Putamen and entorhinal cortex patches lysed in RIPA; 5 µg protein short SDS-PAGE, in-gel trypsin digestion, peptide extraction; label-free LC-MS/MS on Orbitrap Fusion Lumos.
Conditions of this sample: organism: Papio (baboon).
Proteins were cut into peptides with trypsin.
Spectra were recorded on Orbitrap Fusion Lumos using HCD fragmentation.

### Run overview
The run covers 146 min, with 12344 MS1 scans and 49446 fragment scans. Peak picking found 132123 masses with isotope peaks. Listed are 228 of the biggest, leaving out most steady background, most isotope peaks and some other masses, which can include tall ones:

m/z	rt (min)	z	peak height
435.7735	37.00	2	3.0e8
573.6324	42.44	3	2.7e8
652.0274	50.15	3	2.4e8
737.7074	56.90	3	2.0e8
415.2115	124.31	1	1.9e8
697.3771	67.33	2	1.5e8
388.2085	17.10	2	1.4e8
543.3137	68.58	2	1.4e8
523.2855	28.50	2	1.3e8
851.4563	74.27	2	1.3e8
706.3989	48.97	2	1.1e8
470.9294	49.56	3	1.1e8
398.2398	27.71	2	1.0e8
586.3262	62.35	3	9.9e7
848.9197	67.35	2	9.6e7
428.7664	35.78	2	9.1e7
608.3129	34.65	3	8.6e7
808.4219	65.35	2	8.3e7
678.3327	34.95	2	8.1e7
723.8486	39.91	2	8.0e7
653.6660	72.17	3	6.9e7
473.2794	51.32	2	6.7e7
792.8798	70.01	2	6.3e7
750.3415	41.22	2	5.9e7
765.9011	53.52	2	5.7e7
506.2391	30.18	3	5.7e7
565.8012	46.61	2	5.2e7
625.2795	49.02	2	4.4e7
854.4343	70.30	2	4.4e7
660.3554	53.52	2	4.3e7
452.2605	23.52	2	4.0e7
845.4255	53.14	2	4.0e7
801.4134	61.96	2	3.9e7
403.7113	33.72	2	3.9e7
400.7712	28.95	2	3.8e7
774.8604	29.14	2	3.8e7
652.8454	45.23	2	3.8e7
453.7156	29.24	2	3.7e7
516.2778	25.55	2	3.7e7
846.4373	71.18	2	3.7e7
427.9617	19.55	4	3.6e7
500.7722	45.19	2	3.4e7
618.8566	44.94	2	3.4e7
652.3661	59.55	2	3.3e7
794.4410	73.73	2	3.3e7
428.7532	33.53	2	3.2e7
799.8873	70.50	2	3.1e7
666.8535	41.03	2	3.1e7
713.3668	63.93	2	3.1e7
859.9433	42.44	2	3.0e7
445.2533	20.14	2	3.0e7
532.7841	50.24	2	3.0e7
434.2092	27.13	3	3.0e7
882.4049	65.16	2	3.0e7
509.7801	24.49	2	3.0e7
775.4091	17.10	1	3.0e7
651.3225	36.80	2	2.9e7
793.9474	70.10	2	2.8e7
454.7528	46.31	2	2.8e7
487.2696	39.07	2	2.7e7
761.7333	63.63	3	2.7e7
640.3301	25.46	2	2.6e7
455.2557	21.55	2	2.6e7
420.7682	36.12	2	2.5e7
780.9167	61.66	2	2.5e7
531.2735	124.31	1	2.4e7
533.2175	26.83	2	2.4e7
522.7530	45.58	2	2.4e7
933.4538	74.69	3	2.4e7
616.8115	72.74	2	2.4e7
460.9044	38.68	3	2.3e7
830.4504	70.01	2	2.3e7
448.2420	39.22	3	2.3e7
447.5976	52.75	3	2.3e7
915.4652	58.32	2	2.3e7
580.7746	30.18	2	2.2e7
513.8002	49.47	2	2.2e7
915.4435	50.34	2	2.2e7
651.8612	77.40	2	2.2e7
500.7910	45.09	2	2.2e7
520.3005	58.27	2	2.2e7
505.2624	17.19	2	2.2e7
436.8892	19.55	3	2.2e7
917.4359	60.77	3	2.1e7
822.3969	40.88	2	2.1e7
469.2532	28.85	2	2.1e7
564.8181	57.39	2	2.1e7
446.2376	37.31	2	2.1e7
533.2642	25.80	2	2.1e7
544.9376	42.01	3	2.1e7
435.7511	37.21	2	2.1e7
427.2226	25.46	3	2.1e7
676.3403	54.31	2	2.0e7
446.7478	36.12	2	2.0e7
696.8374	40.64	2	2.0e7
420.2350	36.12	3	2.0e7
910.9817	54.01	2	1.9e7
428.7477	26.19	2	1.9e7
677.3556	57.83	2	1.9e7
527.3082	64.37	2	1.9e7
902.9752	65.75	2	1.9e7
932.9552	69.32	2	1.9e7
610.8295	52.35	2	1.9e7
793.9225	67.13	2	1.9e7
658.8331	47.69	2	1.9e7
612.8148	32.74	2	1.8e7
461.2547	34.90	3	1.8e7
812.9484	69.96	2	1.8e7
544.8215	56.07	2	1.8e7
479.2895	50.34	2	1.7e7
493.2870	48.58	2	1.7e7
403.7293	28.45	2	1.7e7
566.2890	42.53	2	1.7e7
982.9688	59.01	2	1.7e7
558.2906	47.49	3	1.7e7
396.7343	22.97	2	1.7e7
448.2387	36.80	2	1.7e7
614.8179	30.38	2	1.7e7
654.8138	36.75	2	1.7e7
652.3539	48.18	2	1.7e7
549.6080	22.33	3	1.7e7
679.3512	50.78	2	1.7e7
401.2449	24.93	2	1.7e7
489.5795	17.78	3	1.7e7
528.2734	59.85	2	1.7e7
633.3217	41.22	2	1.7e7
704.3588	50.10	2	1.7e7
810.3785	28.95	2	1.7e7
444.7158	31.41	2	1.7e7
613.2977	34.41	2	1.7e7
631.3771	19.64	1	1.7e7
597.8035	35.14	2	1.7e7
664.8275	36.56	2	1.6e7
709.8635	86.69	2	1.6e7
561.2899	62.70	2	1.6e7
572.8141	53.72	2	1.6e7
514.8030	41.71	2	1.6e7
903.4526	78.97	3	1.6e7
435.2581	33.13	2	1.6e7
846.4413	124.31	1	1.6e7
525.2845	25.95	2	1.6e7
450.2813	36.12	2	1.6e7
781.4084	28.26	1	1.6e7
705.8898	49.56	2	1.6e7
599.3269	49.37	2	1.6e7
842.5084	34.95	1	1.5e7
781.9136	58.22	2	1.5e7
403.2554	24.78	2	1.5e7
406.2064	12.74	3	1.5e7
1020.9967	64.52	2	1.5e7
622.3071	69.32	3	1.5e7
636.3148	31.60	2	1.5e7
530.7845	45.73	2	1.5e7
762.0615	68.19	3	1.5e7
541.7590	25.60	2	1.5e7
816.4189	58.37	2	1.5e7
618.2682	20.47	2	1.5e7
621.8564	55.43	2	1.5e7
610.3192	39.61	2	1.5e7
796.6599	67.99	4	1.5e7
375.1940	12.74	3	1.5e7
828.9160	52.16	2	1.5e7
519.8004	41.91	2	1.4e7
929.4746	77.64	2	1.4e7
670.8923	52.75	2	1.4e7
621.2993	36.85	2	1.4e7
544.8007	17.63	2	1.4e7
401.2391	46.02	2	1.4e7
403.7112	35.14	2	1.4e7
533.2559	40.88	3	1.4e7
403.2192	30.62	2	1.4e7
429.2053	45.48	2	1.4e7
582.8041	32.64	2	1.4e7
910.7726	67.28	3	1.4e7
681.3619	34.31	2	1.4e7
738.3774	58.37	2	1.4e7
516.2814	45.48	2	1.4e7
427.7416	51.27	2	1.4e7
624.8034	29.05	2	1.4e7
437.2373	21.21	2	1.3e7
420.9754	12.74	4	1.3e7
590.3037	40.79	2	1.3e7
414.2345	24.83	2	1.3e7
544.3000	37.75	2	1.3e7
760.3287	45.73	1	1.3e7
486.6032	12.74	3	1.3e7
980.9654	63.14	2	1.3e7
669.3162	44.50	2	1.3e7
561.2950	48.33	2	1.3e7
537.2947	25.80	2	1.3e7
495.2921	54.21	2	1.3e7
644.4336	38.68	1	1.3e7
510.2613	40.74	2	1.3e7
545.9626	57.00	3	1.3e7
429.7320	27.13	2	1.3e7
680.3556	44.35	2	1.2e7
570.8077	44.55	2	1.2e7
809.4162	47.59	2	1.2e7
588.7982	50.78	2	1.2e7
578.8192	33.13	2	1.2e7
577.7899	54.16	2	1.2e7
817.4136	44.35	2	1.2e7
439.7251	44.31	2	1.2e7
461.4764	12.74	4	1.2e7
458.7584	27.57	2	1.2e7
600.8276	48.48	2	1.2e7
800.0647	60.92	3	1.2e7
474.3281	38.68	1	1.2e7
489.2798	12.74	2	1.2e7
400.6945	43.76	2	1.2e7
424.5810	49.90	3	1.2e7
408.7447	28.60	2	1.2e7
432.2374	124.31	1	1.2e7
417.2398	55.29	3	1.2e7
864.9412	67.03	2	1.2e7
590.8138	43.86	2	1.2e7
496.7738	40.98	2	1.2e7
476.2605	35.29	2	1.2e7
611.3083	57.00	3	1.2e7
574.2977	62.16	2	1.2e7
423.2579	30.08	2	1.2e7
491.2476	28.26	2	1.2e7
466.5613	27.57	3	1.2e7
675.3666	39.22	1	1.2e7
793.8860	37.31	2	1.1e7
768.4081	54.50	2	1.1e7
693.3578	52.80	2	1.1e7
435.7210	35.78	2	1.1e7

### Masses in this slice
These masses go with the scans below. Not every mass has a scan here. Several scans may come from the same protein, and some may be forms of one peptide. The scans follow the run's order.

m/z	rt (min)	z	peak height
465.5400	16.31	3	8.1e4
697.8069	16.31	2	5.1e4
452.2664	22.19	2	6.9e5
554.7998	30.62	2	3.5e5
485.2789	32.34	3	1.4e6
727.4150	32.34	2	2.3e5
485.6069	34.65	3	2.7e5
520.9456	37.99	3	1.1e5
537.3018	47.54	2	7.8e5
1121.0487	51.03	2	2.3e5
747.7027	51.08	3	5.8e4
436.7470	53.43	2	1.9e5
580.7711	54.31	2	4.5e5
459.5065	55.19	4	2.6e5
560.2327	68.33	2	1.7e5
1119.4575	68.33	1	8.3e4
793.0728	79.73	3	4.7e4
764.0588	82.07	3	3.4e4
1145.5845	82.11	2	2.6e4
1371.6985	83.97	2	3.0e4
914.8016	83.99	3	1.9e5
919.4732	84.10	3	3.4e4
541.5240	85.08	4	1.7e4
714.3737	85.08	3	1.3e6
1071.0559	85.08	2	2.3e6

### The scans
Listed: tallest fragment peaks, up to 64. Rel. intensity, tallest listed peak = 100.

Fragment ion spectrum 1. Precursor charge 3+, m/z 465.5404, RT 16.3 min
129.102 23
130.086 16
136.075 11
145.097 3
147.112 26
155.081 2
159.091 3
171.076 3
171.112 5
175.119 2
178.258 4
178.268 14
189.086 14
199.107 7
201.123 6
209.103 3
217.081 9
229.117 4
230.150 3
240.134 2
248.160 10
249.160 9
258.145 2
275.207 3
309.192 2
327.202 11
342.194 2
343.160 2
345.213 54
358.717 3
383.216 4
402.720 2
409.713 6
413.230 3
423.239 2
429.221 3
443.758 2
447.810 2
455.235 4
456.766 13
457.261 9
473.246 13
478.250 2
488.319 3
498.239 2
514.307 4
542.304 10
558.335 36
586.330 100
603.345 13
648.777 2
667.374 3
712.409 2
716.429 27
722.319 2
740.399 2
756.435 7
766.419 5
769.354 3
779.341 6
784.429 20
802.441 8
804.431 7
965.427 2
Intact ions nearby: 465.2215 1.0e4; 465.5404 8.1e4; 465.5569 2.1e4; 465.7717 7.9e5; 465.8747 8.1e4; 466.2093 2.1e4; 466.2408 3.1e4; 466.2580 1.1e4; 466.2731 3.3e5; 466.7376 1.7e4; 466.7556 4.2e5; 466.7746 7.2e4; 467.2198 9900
Fragment ions: 129.102 [y_1-H2O]; 130.086 [y_1-NH3]; 147.112 [y_1]; 159.091 [immonium W]; 201.123 [a_2]; 229.117 [b_2]; 343.160 [b_3]; 478.250 [y_4]; 722.319 [y_6]; 779.341 [y_7]; 965.427 [y_8]
Peptide call: VENSWGEDHGHK
P(correct): 90%
Alternatives: nothing close
Protein: Bleomycin hydrolase (BLMH, A0A096P3M0, Papio anubis)

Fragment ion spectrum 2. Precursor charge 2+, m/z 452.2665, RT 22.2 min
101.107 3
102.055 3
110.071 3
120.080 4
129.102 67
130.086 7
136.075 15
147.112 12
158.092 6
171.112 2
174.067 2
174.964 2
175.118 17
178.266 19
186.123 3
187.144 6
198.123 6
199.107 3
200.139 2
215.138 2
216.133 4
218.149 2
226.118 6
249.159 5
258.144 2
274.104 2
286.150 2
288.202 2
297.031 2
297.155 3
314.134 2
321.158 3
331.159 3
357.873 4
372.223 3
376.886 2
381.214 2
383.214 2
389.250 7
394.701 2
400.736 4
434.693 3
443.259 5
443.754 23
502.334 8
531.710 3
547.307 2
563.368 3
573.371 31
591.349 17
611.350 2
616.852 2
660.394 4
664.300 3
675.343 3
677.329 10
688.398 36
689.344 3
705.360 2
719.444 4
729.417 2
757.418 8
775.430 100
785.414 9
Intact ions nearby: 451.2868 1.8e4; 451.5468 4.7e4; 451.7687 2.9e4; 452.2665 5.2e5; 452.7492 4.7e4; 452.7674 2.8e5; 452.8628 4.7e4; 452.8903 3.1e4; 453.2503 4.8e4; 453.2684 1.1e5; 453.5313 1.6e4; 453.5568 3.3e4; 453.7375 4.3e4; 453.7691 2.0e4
Fragment ions: 101.107 [a_1]; 158.092 [y_1-NH3]; 175.118 [y_1]; 187.144 [LT-CO internal]; 198.123 [b_2-H2O]; 199.107 [b_2-NH3]; 215.138 [LT internal]; 216.133 [b_2]; 258.144 [b_5²⁺]; 274.104 [SDA internal]; 288.202 [y_2]; 314.134 [b_3-NH3]; 331.159 [b_3]; 372.223 [y_3-NH3]; 389.250 [y_3]; 443.259 [p-H2O²⁺]; 443.754 [p-NH3²⁺]; 502.334 [y_4]; 573.371 [y_5]; 688.398 [y_6]; 729.417 [b_7]; 757.418 [y_7-H2O]; 775.430 [y_7]
Peptide call: KSDALTLR
P(correct): 99%
Alternatives: nothing close
Protein: V-type proton ATPase subunit D (ATP6V1D, A0A096NVN8, Papio anubis)

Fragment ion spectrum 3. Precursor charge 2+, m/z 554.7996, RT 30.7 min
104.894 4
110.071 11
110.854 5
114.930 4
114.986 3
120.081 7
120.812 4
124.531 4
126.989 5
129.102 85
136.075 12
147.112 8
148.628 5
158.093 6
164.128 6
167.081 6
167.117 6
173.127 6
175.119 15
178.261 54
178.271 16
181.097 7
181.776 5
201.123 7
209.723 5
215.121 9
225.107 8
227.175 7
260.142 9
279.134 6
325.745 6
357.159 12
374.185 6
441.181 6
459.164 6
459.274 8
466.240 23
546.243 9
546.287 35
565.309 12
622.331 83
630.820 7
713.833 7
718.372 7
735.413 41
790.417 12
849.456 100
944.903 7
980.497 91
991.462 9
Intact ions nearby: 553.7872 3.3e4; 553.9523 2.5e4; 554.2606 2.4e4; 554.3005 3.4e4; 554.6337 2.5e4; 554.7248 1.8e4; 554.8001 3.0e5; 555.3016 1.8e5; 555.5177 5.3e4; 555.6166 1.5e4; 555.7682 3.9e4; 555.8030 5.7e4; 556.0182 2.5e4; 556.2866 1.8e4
Fragment ions: 136.075 [immonium Y]; 158.093 [y_1-NH3]; 175.119 [y_1]; 260.142 [b_2]; 357.159 [b_3-NH3]; 374.185 [b_3]; 466.240 [y_4]; 546.287 [p-NH3²⁺]; 565.309 [y_5]; 622.331 [y_6]; 735.413 [y_7]; 849.456 [y_8]; 980.497 [y_9]
Peptide call: KMNLGVGAYR
P(correct): 99%
Alternatives: nothing close
Protein: Aspartate aminotransferase (GOT2, A0A096NJ44, Papio anubis)

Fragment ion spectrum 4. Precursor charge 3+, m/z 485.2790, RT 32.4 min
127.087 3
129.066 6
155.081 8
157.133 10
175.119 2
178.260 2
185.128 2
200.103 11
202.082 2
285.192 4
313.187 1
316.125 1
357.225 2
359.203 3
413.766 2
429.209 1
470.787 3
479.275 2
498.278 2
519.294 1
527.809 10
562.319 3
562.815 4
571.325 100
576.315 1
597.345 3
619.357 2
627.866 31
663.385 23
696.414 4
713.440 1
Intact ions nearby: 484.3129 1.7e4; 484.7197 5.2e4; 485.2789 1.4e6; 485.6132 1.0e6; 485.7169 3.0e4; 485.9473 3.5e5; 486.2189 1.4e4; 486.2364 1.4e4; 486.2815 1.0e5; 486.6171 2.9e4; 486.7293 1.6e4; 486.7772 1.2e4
Fragment ions: 129.066 [b_2]; 157.133 [AI-CO internal]; 175.119 [y_1]; 185.128 [AI internal]; 200.103 [b_3]; 202.082 [SN internal]; 285.192 [a_4]; 313.187 [b_4]; 316.125 [SNN internal]; 357.225 [y_6²⁺]; 359.203 [y_3]; 413.766 [y_7²⁺]; 429.209 [ISNN internal]; 470.787 [y_8²⁺]; 479.275 [p-H2O³⁺]; 498.278 [y_4-NH3]; 519.294 [y_9-NH3²⁺]; 527.809 [y_9²⁺]; 562.319 [y_10-H2O²⁺]; 562.815 [y_10-NH3²⁺]; 571.325 [y_10²⁺]; 597.345 [y_5-NH3]; 619.357 [y_11-NH3²⁺]; 627.866 [y_11²⁺]; 663.385 [y_12²⁺]; 696.414 [y_6-NH3]; 713.440 [y_6]
Peptide call: GAAISNNIVVRPSR
P(correct): 99%
Alternatives: nothing close
Protein: Neuronal cell adhesion molecule (NRCAM, A0A2I3LP58, Papio anubis)

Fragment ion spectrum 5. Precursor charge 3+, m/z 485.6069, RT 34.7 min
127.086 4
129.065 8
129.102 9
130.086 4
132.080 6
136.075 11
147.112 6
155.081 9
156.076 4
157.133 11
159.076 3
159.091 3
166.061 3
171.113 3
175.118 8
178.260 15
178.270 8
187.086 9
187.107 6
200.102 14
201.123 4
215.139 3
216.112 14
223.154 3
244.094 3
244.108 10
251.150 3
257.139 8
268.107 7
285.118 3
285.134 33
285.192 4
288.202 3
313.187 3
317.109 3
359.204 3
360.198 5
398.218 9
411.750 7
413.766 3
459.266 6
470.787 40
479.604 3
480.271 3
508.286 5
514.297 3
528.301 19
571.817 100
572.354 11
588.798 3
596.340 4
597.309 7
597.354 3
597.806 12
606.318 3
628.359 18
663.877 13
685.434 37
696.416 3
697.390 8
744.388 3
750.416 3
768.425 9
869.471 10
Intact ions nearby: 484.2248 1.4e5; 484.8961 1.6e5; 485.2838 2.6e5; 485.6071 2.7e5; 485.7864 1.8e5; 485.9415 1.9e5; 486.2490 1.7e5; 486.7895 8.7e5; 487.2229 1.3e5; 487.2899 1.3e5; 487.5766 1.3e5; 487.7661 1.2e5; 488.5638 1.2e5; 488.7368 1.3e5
Relative to scan 4, this peptide measures about 0.98 Da heavier. Recurring here: scan 4's b_2, b_3, b_4, y_1, y_3, y_7²⁺ and y_8²⁺. Moved by the same mass, divided by the ion's charge: that scan's y_9²⁺ to 528.301, y_10²⁺ to 571.817, y_11²⁺ to 628.359, y_12²⁺ to 663.877.
Fragment ions: 129.065 [b_2]; 175.118 [y_1]; 200.102 [b_3]; 285.192 [a_4]; 313.187 [b_4]; 317.109 [SN(+0.98)N internal]; 359.204 [y_3]; 413.766 [y_7²⁺]; 470.787 [y_8²⁺]; 479.604 [p-H2O³⁺]; 528.301 [y_9²⁺]; 571.817 [y_10²⁺]; 628.359 [y_11²⁺]; 663.877 [y_12²⁺]; 696.416 [y_6-NH3]
Peptide call: GAAISN(+0.98)NIVVRPSR
P(correct): 95%
Alternatives: nothing close
Protein: Neuronal cell adhesion molecule (NRCAM, A0A2I3LP58, Papio anubis)

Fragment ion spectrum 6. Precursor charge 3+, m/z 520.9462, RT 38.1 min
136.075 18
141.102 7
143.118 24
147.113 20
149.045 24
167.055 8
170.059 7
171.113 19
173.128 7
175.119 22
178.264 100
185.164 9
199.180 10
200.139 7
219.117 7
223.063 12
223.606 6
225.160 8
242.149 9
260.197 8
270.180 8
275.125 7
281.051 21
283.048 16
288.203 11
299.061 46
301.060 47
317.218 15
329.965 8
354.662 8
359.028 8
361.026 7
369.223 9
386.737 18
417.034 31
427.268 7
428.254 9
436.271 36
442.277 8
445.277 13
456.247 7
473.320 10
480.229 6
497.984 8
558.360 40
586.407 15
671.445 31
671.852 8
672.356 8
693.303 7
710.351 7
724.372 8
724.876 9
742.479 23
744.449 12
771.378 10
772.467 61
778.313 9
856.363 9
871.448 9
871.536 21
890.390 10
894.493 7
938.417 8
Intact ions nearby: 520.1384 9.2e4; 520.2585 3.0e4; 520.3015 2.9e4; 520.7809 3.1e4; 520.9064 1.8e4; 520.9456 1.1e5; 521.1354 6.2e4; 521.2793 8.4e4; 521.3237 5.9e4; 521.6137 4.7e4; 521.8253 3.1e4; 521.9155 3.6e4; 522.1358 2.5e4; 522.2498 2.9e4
Fragment ions: 147.113 [y_1]; 200.139 [y_2-H2O]; 225.160 [b_2-NH3]; 317.218 [y_3]; 427.268 [y_4-H2O]; 428.254 [y_4-NH3]; 445.277 [y_4]; 558.360 [y_5]; 671.445 [y_6]; 724.372 [y_12²⁺]; 724.876 [y_12²⁺ M+1]; 742.479 [y_7]; 890.390 [b_7]
Peptide call: LKC(+57.02)EC(+57.02)QALLQVAK
P(correct): 99%
Alternatives: nothing close
Protein: Phosphodiesterase (PDE2A, A0A2I3MVC2, Papio anubis)

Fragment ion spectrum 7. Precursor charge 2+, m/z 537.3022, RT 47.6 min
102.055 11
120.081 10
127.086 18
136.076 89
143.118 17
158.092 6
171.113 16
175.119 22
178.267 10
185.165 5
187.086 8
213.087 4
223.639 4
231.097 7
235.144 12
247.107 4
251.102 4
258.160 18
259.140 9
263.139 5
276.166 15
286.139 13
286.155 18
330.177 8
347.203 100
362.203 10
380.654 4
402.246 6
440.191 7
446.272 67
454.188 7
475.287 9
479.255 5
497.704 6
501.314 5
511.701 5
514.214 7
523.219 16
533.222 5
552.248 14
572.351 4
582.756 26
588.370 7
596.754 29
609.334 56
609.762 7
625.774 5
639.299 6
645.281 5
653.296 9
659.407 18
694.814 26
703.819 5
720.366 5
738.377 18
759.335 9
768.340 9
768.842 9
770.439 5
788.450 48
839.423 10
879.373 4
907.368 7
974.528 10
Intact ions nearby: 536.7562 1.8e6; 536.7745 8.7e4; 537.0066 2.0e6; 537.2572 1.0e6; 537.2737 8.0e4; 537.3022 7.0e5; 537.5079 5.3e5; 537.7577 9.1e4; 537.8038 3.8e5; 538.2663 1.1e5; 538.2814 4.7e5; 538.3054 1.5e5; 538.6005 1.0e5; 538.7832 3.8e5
Fragment ions: 102.055 [immonium E]; 258.160 [a_2]; 286.155 [b_2]; 362.203 [y_3]; 475.287 [y_4]; 479.255 [y_8-NH3²⁺]; 588.370 [y_5]; 659.407 [y_6]; 770.439 [y_7-H2O]; 788.450 [y_7]; 974.528 [y_8]
Peptide call: VWEAIISQK
P(correct): 99%
Alternatives: nothing close
Protein: Phosphodiesterase (PDE2A, A0A2I3MVC2, Papio anubis)
Looks chimeric with: VADPDHDHTGFLTEYVATR, 4+, precursor 536.76. Ions: 171.113 [b_2]; 175.119 [y_1]; 276.166 [y_2]; 286.139 [b_3]; 347.203 [y_3]; 446.272 [y_4]; 609.334 [y_5]; 738.377 [y_6]; 839.423 [y_7]

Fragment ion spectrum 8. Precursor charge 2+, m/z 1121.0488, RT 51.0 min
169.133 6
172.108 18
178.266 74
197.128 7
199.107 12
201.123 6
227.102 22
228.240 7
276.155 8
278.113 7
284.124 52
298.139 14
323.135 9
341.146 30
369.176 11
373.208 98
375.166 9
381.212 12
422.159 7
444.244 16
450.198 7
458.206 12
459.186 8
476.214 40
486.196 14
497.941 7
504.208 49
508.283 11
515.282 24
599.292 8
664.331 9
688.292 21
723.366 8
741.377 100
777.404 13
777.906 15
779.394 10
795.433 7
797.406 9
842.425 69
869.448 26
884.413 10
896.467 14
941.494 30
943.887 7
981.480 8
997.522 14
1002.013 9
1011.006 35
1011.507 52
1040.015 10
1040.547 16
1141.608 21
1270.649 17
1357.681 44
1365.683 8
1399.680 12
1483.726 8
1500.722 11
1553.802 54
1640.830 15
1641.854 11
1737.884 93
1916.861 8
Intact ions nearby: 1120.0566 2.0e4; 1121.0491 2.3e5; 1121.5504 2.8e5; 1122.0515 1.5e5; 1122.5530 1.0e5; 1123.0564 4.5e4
Fragment ions: 169.133 [PV-CO internal]; 197.128 [PV internal]; 199.107 [TP internal]; 201.123 [TV internal]; 227.102 [EP internal]; 276.155 [y_2]; 284.124 [PGE internal]; 298.139 [PEA internal]; 341.146 [GPGE internal]; 369.176 [PEAA internal]; 373.208 [y_3]; 375.166 [b_4]; 381.212 [PSPV internal]; 444.244 [y_4]; 476.214 [a_5]; 486.196 [b_5-H2O]; 504.208 [b_5]; 515.282 [y_5]; 688.292 [b_7]; 723.366 [y_7-H2O]; 741.377 [y_7]; 777.404 [y_15²⁺]; 777.906 [y_15²⁺ M+1]; 842.425 [y_8]; 869.448 [y_17²⁺]; 884.413 [b_9]; 941.494 [y_9]; 1011.006 [y_20²⁺]; 1011.507 [y_20²⁺ M+1]; 1141.608 [y_11]; 1270.649 [y_12]; 1357.681 [y_13]; 1399.680 [b_14]; 1500.722 [b_15]; 1553.802 [y_15]; 1640.830 [y_16]; 1737.884 [y_17]
Peptide call: YGPGEPSPVSETVVTPEAAPEK
P(correct): 99%
Alternatives: nothing close
Protein: Neural cell adhesion molecule L1 (L1CAM, A9CB47, Papio anubis)

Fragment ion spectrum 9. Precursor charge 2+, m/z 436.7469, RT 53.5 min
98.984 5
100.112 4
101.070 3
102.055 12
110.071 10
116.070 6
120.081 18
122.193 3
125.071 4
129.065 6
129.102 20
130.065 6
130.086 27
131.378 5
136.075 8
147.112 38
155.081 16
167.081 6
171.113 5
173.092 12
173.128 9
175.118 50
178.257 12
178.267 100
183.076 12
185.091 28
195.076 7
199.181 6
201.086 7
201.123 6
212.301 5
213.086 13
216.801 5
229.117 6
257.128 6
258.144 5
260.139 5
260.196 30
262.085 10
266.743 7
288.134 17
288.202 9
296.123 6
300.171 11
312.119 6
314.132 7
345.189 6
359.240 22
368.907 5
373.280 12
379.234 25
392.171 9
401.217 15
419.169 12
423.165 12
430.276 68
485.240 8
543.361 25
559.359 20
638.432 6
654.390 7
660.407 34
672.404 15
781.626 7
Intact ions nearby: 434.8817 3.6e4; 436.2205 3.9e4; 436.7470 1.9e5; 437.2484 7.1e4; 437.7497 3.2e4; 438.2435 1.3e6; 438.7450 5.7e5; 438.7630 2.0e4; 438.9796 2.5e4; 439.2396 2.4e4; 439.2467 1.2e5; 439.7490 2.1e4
Fragment ions: 129.102 [y_1-H2O]; 130.086 [y_1-NH3]; 147.112 [y_1]; 185.091 [a_2]; 195.076 [b_2-H2O]; 213.086 [b_2]; 260.196 [y_2]; 296.123 [b_3-H2O]; 314.132 [b_3]; 373.280 [y_3]; 379.234 [y_6²⁺]; 401.217 [TWI internal]; 559.359 [y_4]; 660.407 [y_5]
Peptide call: DPTWIIK
P(correct): 99%
Alternatives: nothing close
Protein: Neuronal cell adhesion molecule (NRCAM, A0A2I3LP58, Papio anubis)

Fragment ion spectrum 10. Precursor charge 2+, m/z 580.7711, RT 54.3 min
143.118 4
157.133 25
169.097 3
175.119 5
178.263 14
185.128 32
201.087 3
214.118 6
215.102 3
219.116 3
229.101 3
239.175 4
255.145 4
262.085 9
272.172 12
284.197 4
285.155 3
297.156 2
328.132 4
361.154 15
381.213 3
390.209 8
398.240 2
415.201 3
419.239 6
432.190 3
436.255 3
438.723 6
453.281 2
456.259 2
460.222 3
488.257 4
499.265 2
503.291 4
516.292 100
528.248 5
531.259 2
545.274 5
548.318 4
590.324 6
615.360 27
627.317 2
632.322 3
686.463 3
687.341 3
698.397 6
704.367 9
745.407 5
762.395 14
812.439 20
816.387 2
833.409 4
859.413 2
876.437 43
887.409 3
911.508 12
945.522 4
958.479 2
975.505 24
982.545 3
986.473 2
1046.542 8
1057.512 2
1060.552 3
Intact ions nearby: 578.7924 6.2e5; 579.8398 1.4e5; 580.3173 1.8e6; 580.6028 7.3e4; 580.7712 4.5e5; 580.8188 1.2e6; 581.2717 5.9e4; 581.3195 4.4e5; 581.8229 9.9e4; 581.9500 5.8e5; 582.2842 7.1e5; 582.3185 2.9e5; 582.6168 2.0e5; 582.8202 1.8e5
Fragment ions: 175.119 [y_1]; 229.101 [a_2]; 328.132 [b_3]; 390.209 [y_4]; 503.291 [y_5]; 590.324 [y_6]; 687.341 [y_7-NH3]; 704.367 [y_7]; 816.387 [y_8-NH3]; 833.409 [y_8]
Peptide call: C(+39.99)LAENSLGSAR
P(correct): 35%
Alternatives: another sequence or form (65%)
Protein: Neural cell adhesion molecule L1 (L1CAM, A9CB47, Papio anubis), if the peptide is right

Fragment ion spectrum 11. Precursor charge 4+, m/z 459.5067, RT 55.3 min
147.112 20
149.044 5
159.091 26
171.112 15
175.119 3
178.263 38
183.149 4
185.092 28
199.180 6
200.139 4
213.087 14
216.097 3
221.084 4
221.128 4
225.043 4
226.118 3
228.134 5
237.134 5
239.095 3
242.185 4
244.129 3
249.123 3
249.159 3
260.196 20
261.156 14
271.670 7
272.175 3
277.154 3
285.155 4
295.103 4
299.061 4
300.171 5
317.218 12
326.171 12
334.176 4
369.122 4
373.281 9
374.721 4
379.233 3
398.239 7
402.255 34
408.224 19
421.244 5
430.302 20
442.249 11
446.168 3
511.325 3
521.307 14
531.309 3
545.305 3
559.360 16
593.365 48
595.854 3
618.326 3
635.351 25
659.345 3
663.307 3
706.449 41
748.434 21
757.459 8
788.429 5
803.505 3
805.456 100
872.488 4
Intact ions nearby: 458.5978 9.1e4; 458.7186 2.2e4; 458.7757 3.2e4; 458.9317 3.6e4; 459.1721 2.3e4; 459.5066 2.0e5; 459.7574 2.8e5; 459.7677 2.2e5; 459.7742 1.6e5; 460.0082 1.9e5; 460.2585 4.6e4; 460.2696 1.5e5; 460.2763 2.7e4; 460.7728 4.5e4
Relative to scan 9, this peptide measures about 962.52 Da heavier. Recurring here: that scan's y_1, y_2, y_3, y_4 and y_6²⁺.
Fragment ions: 147.112 [y_1]; 159.091 [immonium W]; 216.097 [a_2]; 242.185 [y_2-H2O]; 260.196 [y_2]; 271.670 [y_4-NH3²⁺]; 373.281 [y_3]; 379.233 [y_6²⁺]; 531.309 [y_13³⁺]; 559.360 [y_4]; 757.459 [y_6]; 872.488 [y_7]
Peptide call: NEVHLEIKDPTWIIK
P(correct): 99%
Alternatives: nothing close
Protein: Neuronal cell adhesion molecule (NRCAM, A0A2I3LP58, Papio anubis)
Looks chimeric with: IGLNLFNK, 2+, precursor 459.77. Ions: 171.112 [b_2]; 261.156 [y_2]; 398.239 [b_4]; 408.224 [y_3]; 511.325 [b_5]; 521.307 [y_4]; 635.351 [y_5]; 748.434 [y_6]; 805.456 [y_7]

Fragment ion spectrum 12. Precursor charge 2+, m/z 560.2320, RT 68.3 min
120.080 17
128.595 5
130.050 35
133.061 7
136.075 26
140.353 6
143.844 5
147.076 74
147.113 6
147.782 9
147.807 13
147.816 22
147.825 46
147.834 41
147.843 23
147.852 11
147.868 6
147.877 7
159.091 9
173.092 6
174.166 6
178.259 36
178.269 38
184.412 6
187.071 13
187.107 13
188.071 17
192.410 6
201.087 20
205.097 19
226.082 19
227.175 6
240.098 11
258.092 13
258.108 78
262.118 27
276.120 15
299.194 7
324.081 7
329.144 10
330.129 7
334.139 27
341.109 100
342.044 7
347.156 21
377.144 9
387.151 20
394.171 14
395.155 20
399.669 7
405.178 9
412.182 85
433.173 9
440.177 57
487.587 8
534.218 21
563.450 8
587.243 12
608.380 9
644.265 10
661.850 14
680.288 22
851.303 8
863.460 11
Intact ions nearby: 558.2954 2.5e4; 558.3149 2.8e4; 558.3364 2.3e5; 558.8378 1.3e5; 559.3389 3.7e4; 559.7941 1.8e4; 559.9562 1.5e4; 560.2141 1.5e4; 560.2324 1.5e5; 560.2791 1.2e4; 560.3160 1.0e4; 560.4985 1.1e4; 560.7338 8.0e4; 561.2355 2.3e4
Fragment ions: 120.080 [immonium F]; 130.050 [y_1-NH3]; 147.076 [y_1]; 226.082 [b_2]; 258.108 [y_2-H2O]; 276.120 [y_2]; 324.081 [b_3-NH3]; 329.144 [y_3-H2O]; 330.129 [y_3-NH3]; 334.139 [FGE internal]; 341.109 [b_3]; 347.156 [y_3]; 387.151 [GEAE internal]; 405.178 [FGEA internal]; 412.182 [a_4]; 440.177 [b_4]; 587.243 [b_5]; 644.265 [b_6]; 680.288 [y_6]
Peptide call: (-17.03)-QNDVFGEAEQ
P(correct): 99%
Alternatives: nothing close
Protein: Rab GDP dissociation inhibitor (GDI1, A0A2I3M2R1, Papio anubis)

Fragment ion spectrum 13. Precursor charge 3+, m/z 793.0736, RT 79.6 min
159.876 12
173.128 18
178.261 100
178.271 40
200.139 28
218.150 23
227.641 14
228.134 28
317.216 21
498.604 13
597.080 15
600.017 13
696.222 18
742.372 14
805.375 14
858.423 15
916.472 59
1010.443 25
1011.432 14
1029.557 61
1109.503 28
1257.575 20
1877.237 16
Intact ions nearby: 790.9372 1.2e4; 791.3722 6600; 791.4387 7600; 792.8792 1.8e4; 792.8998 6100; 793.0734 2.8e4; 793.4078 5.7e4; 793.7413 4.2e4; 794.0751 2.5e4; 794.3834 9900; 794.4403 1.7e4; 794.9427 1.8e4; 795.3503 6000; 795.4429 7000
Fragment ions: 200.139 [a_2]; 218.150 [y_2]; 228.134 [b_2]; 317.216 [y_3]; 742.372 [b_7]; 916.472 [y_8]; 1029.557 [y_9]
Peptide call: NLSNAEIC(+57.02)SVFLLDQNELVAK
P(correct): 90%
Alternatives: nothing close
Protein: Phosphodiesterase (PDE2A, A0A2I3MVC2, Papio anubis)

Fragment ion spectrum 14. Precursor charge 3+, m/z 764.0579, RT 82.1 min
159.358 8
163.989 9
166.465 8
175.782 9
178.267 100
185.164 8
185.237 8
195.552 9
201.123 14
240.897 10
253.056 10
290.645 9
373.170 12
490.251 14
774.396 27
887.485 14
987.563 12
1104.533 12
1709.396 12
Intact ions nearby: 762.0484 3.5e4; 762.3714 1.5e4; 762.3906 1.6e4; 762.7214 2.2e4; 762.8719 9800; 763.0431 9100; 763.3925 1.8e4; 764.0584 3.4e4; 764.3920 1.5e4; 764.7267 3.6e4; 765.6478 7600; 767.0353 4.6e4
Fragment ions: 185.164 [a_2]; 373.170 [y_3-H2O]; 490.251 [y_4]; 774.396 [y_7]; 887.485 [y_8]; 1104.533 [y_10]
Peptide call: VLGEEISFPLTGC(+57.02)LGQVVEDK
P(correct): 60%
Alternatives: another sequence or form (40%)
Protein: Phosphodiesterase (PDE2A, A0A2I3MVC2, Papio anubis), if the peptide is right

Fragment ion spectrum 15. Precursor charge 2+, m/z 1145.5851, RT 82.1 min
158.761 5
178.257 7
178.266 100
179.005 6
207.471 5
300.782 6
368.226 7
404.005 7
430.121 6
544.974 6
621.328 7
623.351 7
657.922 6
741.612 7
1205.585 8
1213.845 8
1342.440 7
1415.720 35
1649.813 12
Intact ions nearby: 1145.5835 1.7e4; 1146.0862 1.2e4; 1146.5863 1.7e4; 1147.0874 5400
Fragment ions: 623.351 [b_6-H2O]; 1205.585 [y_11]; 1415.720 [y_13]; 1649.813 [y_15]
Peptide call: VLGEEISFPLTGC(+57.02)LGQVVEDK
P(correct): 60%
Alternatives: another sequence or form (40%)
Protein: Phosphodiesterase (PDE2A, A0A2I3MVC2, Papio anubis), if the peptide is right

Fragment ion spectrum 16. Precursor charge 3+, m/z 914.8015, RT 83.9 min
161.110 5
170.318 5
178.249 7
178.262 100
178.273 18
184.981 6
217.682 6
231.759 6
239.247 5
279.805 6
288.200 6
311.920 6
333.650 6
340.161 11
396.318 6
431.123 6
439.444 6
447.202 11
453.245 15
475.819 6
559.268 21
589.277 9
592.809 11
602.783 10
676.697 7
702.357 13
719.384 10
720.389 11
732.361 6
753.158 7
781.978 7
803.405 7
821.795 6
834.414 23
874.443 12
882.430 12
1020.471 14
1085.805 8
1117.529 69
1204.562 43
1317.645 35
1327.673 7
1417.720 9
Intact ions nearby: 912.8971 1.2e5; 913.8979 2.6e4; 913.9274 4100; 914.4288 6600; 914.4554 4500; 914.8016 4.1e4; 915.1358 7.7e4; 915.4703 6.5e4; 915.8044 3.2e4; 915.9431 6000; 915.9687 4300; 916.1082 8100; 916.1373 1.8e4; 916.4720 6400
Fragment ions: 340.161 [PQN internal]; 447.202 [PYW internal]; 453.245 [PQNL internal]; 559.268 [y_10²⁺]; 589.277 [b_5]; 602.783 [y_11²⁺]; 702.357 [b_6]; 719.384 [y_6]; 803.405 [b_7]; 834.414 [y_7]; 874.443 [b_8]; 1020.471 [y_9]; 1117.529 [y_10]; 1204.562 [y_11]; 1317.645 [y_12]; 1327.673 [y_24-NH3²⁺]
Peptide call: AAPYWITAPQNLVLSPGEDGTLIC(+57.02)R
P(correct): 90%
Alternatives: nothing close
Protein: Neuronal cell adhesion molecule (NRCAM, A0A2I3LP58, Papio anubis)

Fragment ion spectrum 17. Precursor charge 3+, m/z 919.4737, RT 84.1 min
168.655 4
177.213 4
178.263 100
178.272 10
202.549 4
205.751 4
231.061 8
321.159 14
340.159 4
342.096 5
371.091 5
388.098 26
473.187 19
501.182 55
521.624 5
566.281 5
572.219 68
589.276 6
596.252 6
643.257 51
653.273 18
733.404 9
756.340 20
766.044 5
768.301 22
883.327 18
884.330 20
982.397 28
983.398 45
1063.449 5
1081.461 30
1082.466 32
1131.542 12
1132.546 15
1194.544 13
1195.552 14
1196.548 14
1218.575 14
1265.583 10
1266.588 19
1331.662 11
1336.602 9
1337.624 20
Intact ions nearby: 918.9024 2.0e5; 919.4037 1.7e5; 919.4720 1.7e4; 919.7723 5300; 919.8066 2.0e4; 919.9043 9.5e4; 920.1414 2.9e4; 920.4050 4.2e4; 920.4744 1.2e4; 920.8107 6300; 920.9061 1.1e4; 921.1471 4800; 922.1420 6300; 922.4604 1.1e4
Fragment ions: 566.281 [y_10²⁺]; 589.276 [b_5]; 733.404 [y_6]; 1131.542 [y_10]; 1132.546 [y_10 M+1]; 1218.575 [y_11]; 1331.662 [y_12]
Peptide call: AAPYWITAPQNLVLSPGEDGTLIC(+57.02)R(+14.02)
P(correct): 20%
Alternatives: AAPYWITAPQNLVLSPGED(+14.02)GTLIC(+57.02)R (5%); AAPYWITAPQNLVLSPGE(+14.02)DGTLIC(+57.02)R (5%); another sequence or form (70%)
Protein: Neuronal cell adhesion molecule (NRCAM, A0A2I3LP58, Papio anubis), if the peptide is right

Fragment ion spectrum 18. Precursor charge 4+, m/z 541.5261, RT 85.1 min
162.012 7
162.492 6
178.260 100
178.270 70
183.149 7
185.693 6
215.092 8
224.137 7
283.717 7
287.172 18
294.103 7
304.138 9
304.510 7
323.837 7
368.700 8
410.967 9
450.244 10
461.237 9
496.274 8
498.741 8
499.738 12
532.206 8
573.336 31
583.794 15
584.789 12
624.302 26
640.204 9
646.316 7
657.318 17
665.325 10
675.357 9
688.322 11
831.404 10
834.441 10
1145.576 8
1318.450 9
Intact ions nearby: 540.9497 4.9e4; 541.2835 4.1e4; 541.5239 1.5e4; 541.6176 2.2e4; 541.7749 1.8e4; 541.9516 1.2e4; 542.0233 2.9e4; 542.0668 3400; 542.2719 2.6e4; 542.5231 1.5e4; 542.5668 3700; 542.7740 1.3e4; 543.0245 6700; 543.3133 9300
Fragment ions: 450.244 [y_4]; 461.237 [b_4]; 498.741 [y_9²⁺]; 583.794 [y_11²⁺]; 624.302 [b_5]; 665.325 [y_12²⁺]; 675.357 [y_6]; 834.441 [b_7]
Peptide call: SPYLYPLYGLGELPQGFAR plus a sodium ion in place of a proton (+21.982 Da), site not determined
P(correct): 40%
Alternatives: another sequence or form (60%)
Protein: Rab GDP dissociation inhibitor (GDI1, A0A2I3M2R1, Papio anubis), if the peptide is right

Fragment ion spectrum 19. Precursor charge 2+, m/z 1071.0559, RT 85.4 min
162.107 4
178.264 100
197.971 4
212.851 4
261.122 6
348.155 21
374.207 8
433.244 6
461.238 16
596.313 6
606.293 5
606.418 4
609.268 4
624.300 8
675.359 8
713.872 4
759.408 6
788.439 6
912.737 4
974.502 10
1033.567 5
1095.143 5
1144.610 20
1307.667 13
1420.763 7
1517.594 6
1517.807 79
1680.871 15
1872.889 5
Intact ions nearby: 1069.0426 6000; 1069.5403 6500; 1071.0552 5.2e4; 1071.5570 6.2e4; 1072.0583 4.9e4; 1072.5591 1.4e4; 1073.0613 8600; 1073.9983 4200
Fragment ions: 261.122 [PY internal]; 348.155 [b_3]; 374.207 [PYL internal]; 433.244 [a_4]; 461.238 [b_4]; 606.293 [b_5-H2O]; 624.300 [b_5]; 675.359 [y_6]; 759.408 [y_14²⁺]; 788.439 [y_7]; 974.502 [y_9]; 1144.610 [y_11]; 1307.667 [y_12]; 1420.763 [y_13]; 1517.807 [y_14]; 1680.871 [y_15]
Peptide call: SPYLYPLYGLGELPQGFAR
P(correct): 99%
Alternatives: nothing close
Protein: Rab GDP dissociation inhibitor (GDI1, A0A2I3M2R1, Papio anubis)

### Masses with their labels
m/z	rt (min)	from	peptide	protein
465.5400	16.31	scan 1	VENSWGEDHGHK	BLMH
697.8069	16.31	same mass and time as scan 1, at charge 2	VENSWGEDHGHK	BLMH
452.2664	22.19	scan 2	KSDALTLR	ATP6V1D
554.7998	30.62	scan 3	KMNLGVGAYR	GOT2
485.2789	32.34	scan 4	GAAISNNIVVRPSR	NRCAM
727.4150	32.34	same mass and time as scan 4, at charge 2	GAAISNNIVVRPSR	NRCAM
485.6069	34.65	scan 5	GAAISN(+0.98)NIVVRPSR	NRCAM
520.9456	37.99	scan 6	LKC(+57.02)EC(+57.02)QALLQVAK	PDE2A
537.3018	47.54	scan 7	VWEAIISQK	PDE2A
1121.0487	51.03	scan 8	YGPGEPSPVSETVVTPEAAPEK	L1CAM
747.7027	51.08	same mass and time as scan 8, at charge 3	YGPGEPSPVSETVVTPEAAPEK	L1CAM
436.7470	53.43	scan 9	DPTWIIK	NRCAM
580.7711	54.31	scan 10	C(+39.99)LAENSLGSAR (only a guess)	L1CAM, if the peptide is right
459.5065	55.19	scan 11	NEVHLEIKDPTWIIK	NRCAM
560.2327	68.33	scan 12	(-17.03)-QNDVFGEAEQ	GDI1
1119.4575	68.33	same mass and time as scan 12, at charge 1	(-17.03)-QNDVFGEAEQ	GDI1
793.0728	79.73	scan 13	NLSNAEIC(+57.02)SVFLLDQNELVAK	PDE2A
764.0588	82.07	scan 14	VLGEEISFPLTGC(+57.02)LGQVVEDK (uncertain)	PDE2A, if the peptide is right
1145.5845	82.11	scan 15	VLGEEISFPLTGC(+57.02)LGQVVEDK (uncertain)	PDE2A, if the peptide is right
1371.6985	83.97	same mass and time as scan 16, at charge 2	AAPYWITAPQNLVLSPGEDGTLIC(+57.02)R	NRCAM
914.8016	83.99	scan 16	AAPYWITAPQNLVLSPGEDGTLIC(+57.02)R	NRCAM
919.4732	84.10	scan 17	AAPYWITAPQNLVLSPGEDGTLIC(+57.02)R(+14.02) (only a guess)	NRCAM, if the peptide is right
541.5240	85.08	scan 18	SPYLYPLYGLGELPQGFAR plus a sodium ion in place of a proton (+21.982 Da), site not determined (only a guess)	GDI1, if the peptide is right
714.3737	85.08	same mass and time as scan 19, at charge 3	SPYLYPLYGLGELPQGFAR	GDI1
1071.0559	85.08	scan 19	SPYLYPLYGLGELPQGFAR	GDI1

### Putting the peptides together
- Scans 4, 5, 9, 11 and 16: 4 peptides of Neuronal cell adhesion molecule (NRCAM, A0A2I3LP58, Papio anubis). These scans cover residues 130-143, 359-383 and 536-550 of its 1304 residues. Scan 17 may belong here too.
- Scans 6, 7 and 13: 3 peptides of Phosphodiesterase (PDE2A, A0A2I3MVC2, Papio anubis). These scans cover residues 108-116, 390-402 and 424-444 of its 942 residues. Scans 14 and 15 may belong here too.
- Scans 12 and 19: 2 peptides of Rab GDP dissociation inhibitor (GDI1, A0A2I3M2R1, Papio anubis). These scans cover residues 222-240 and 468-477 of its 477 residues. Scan 18 may belong here too.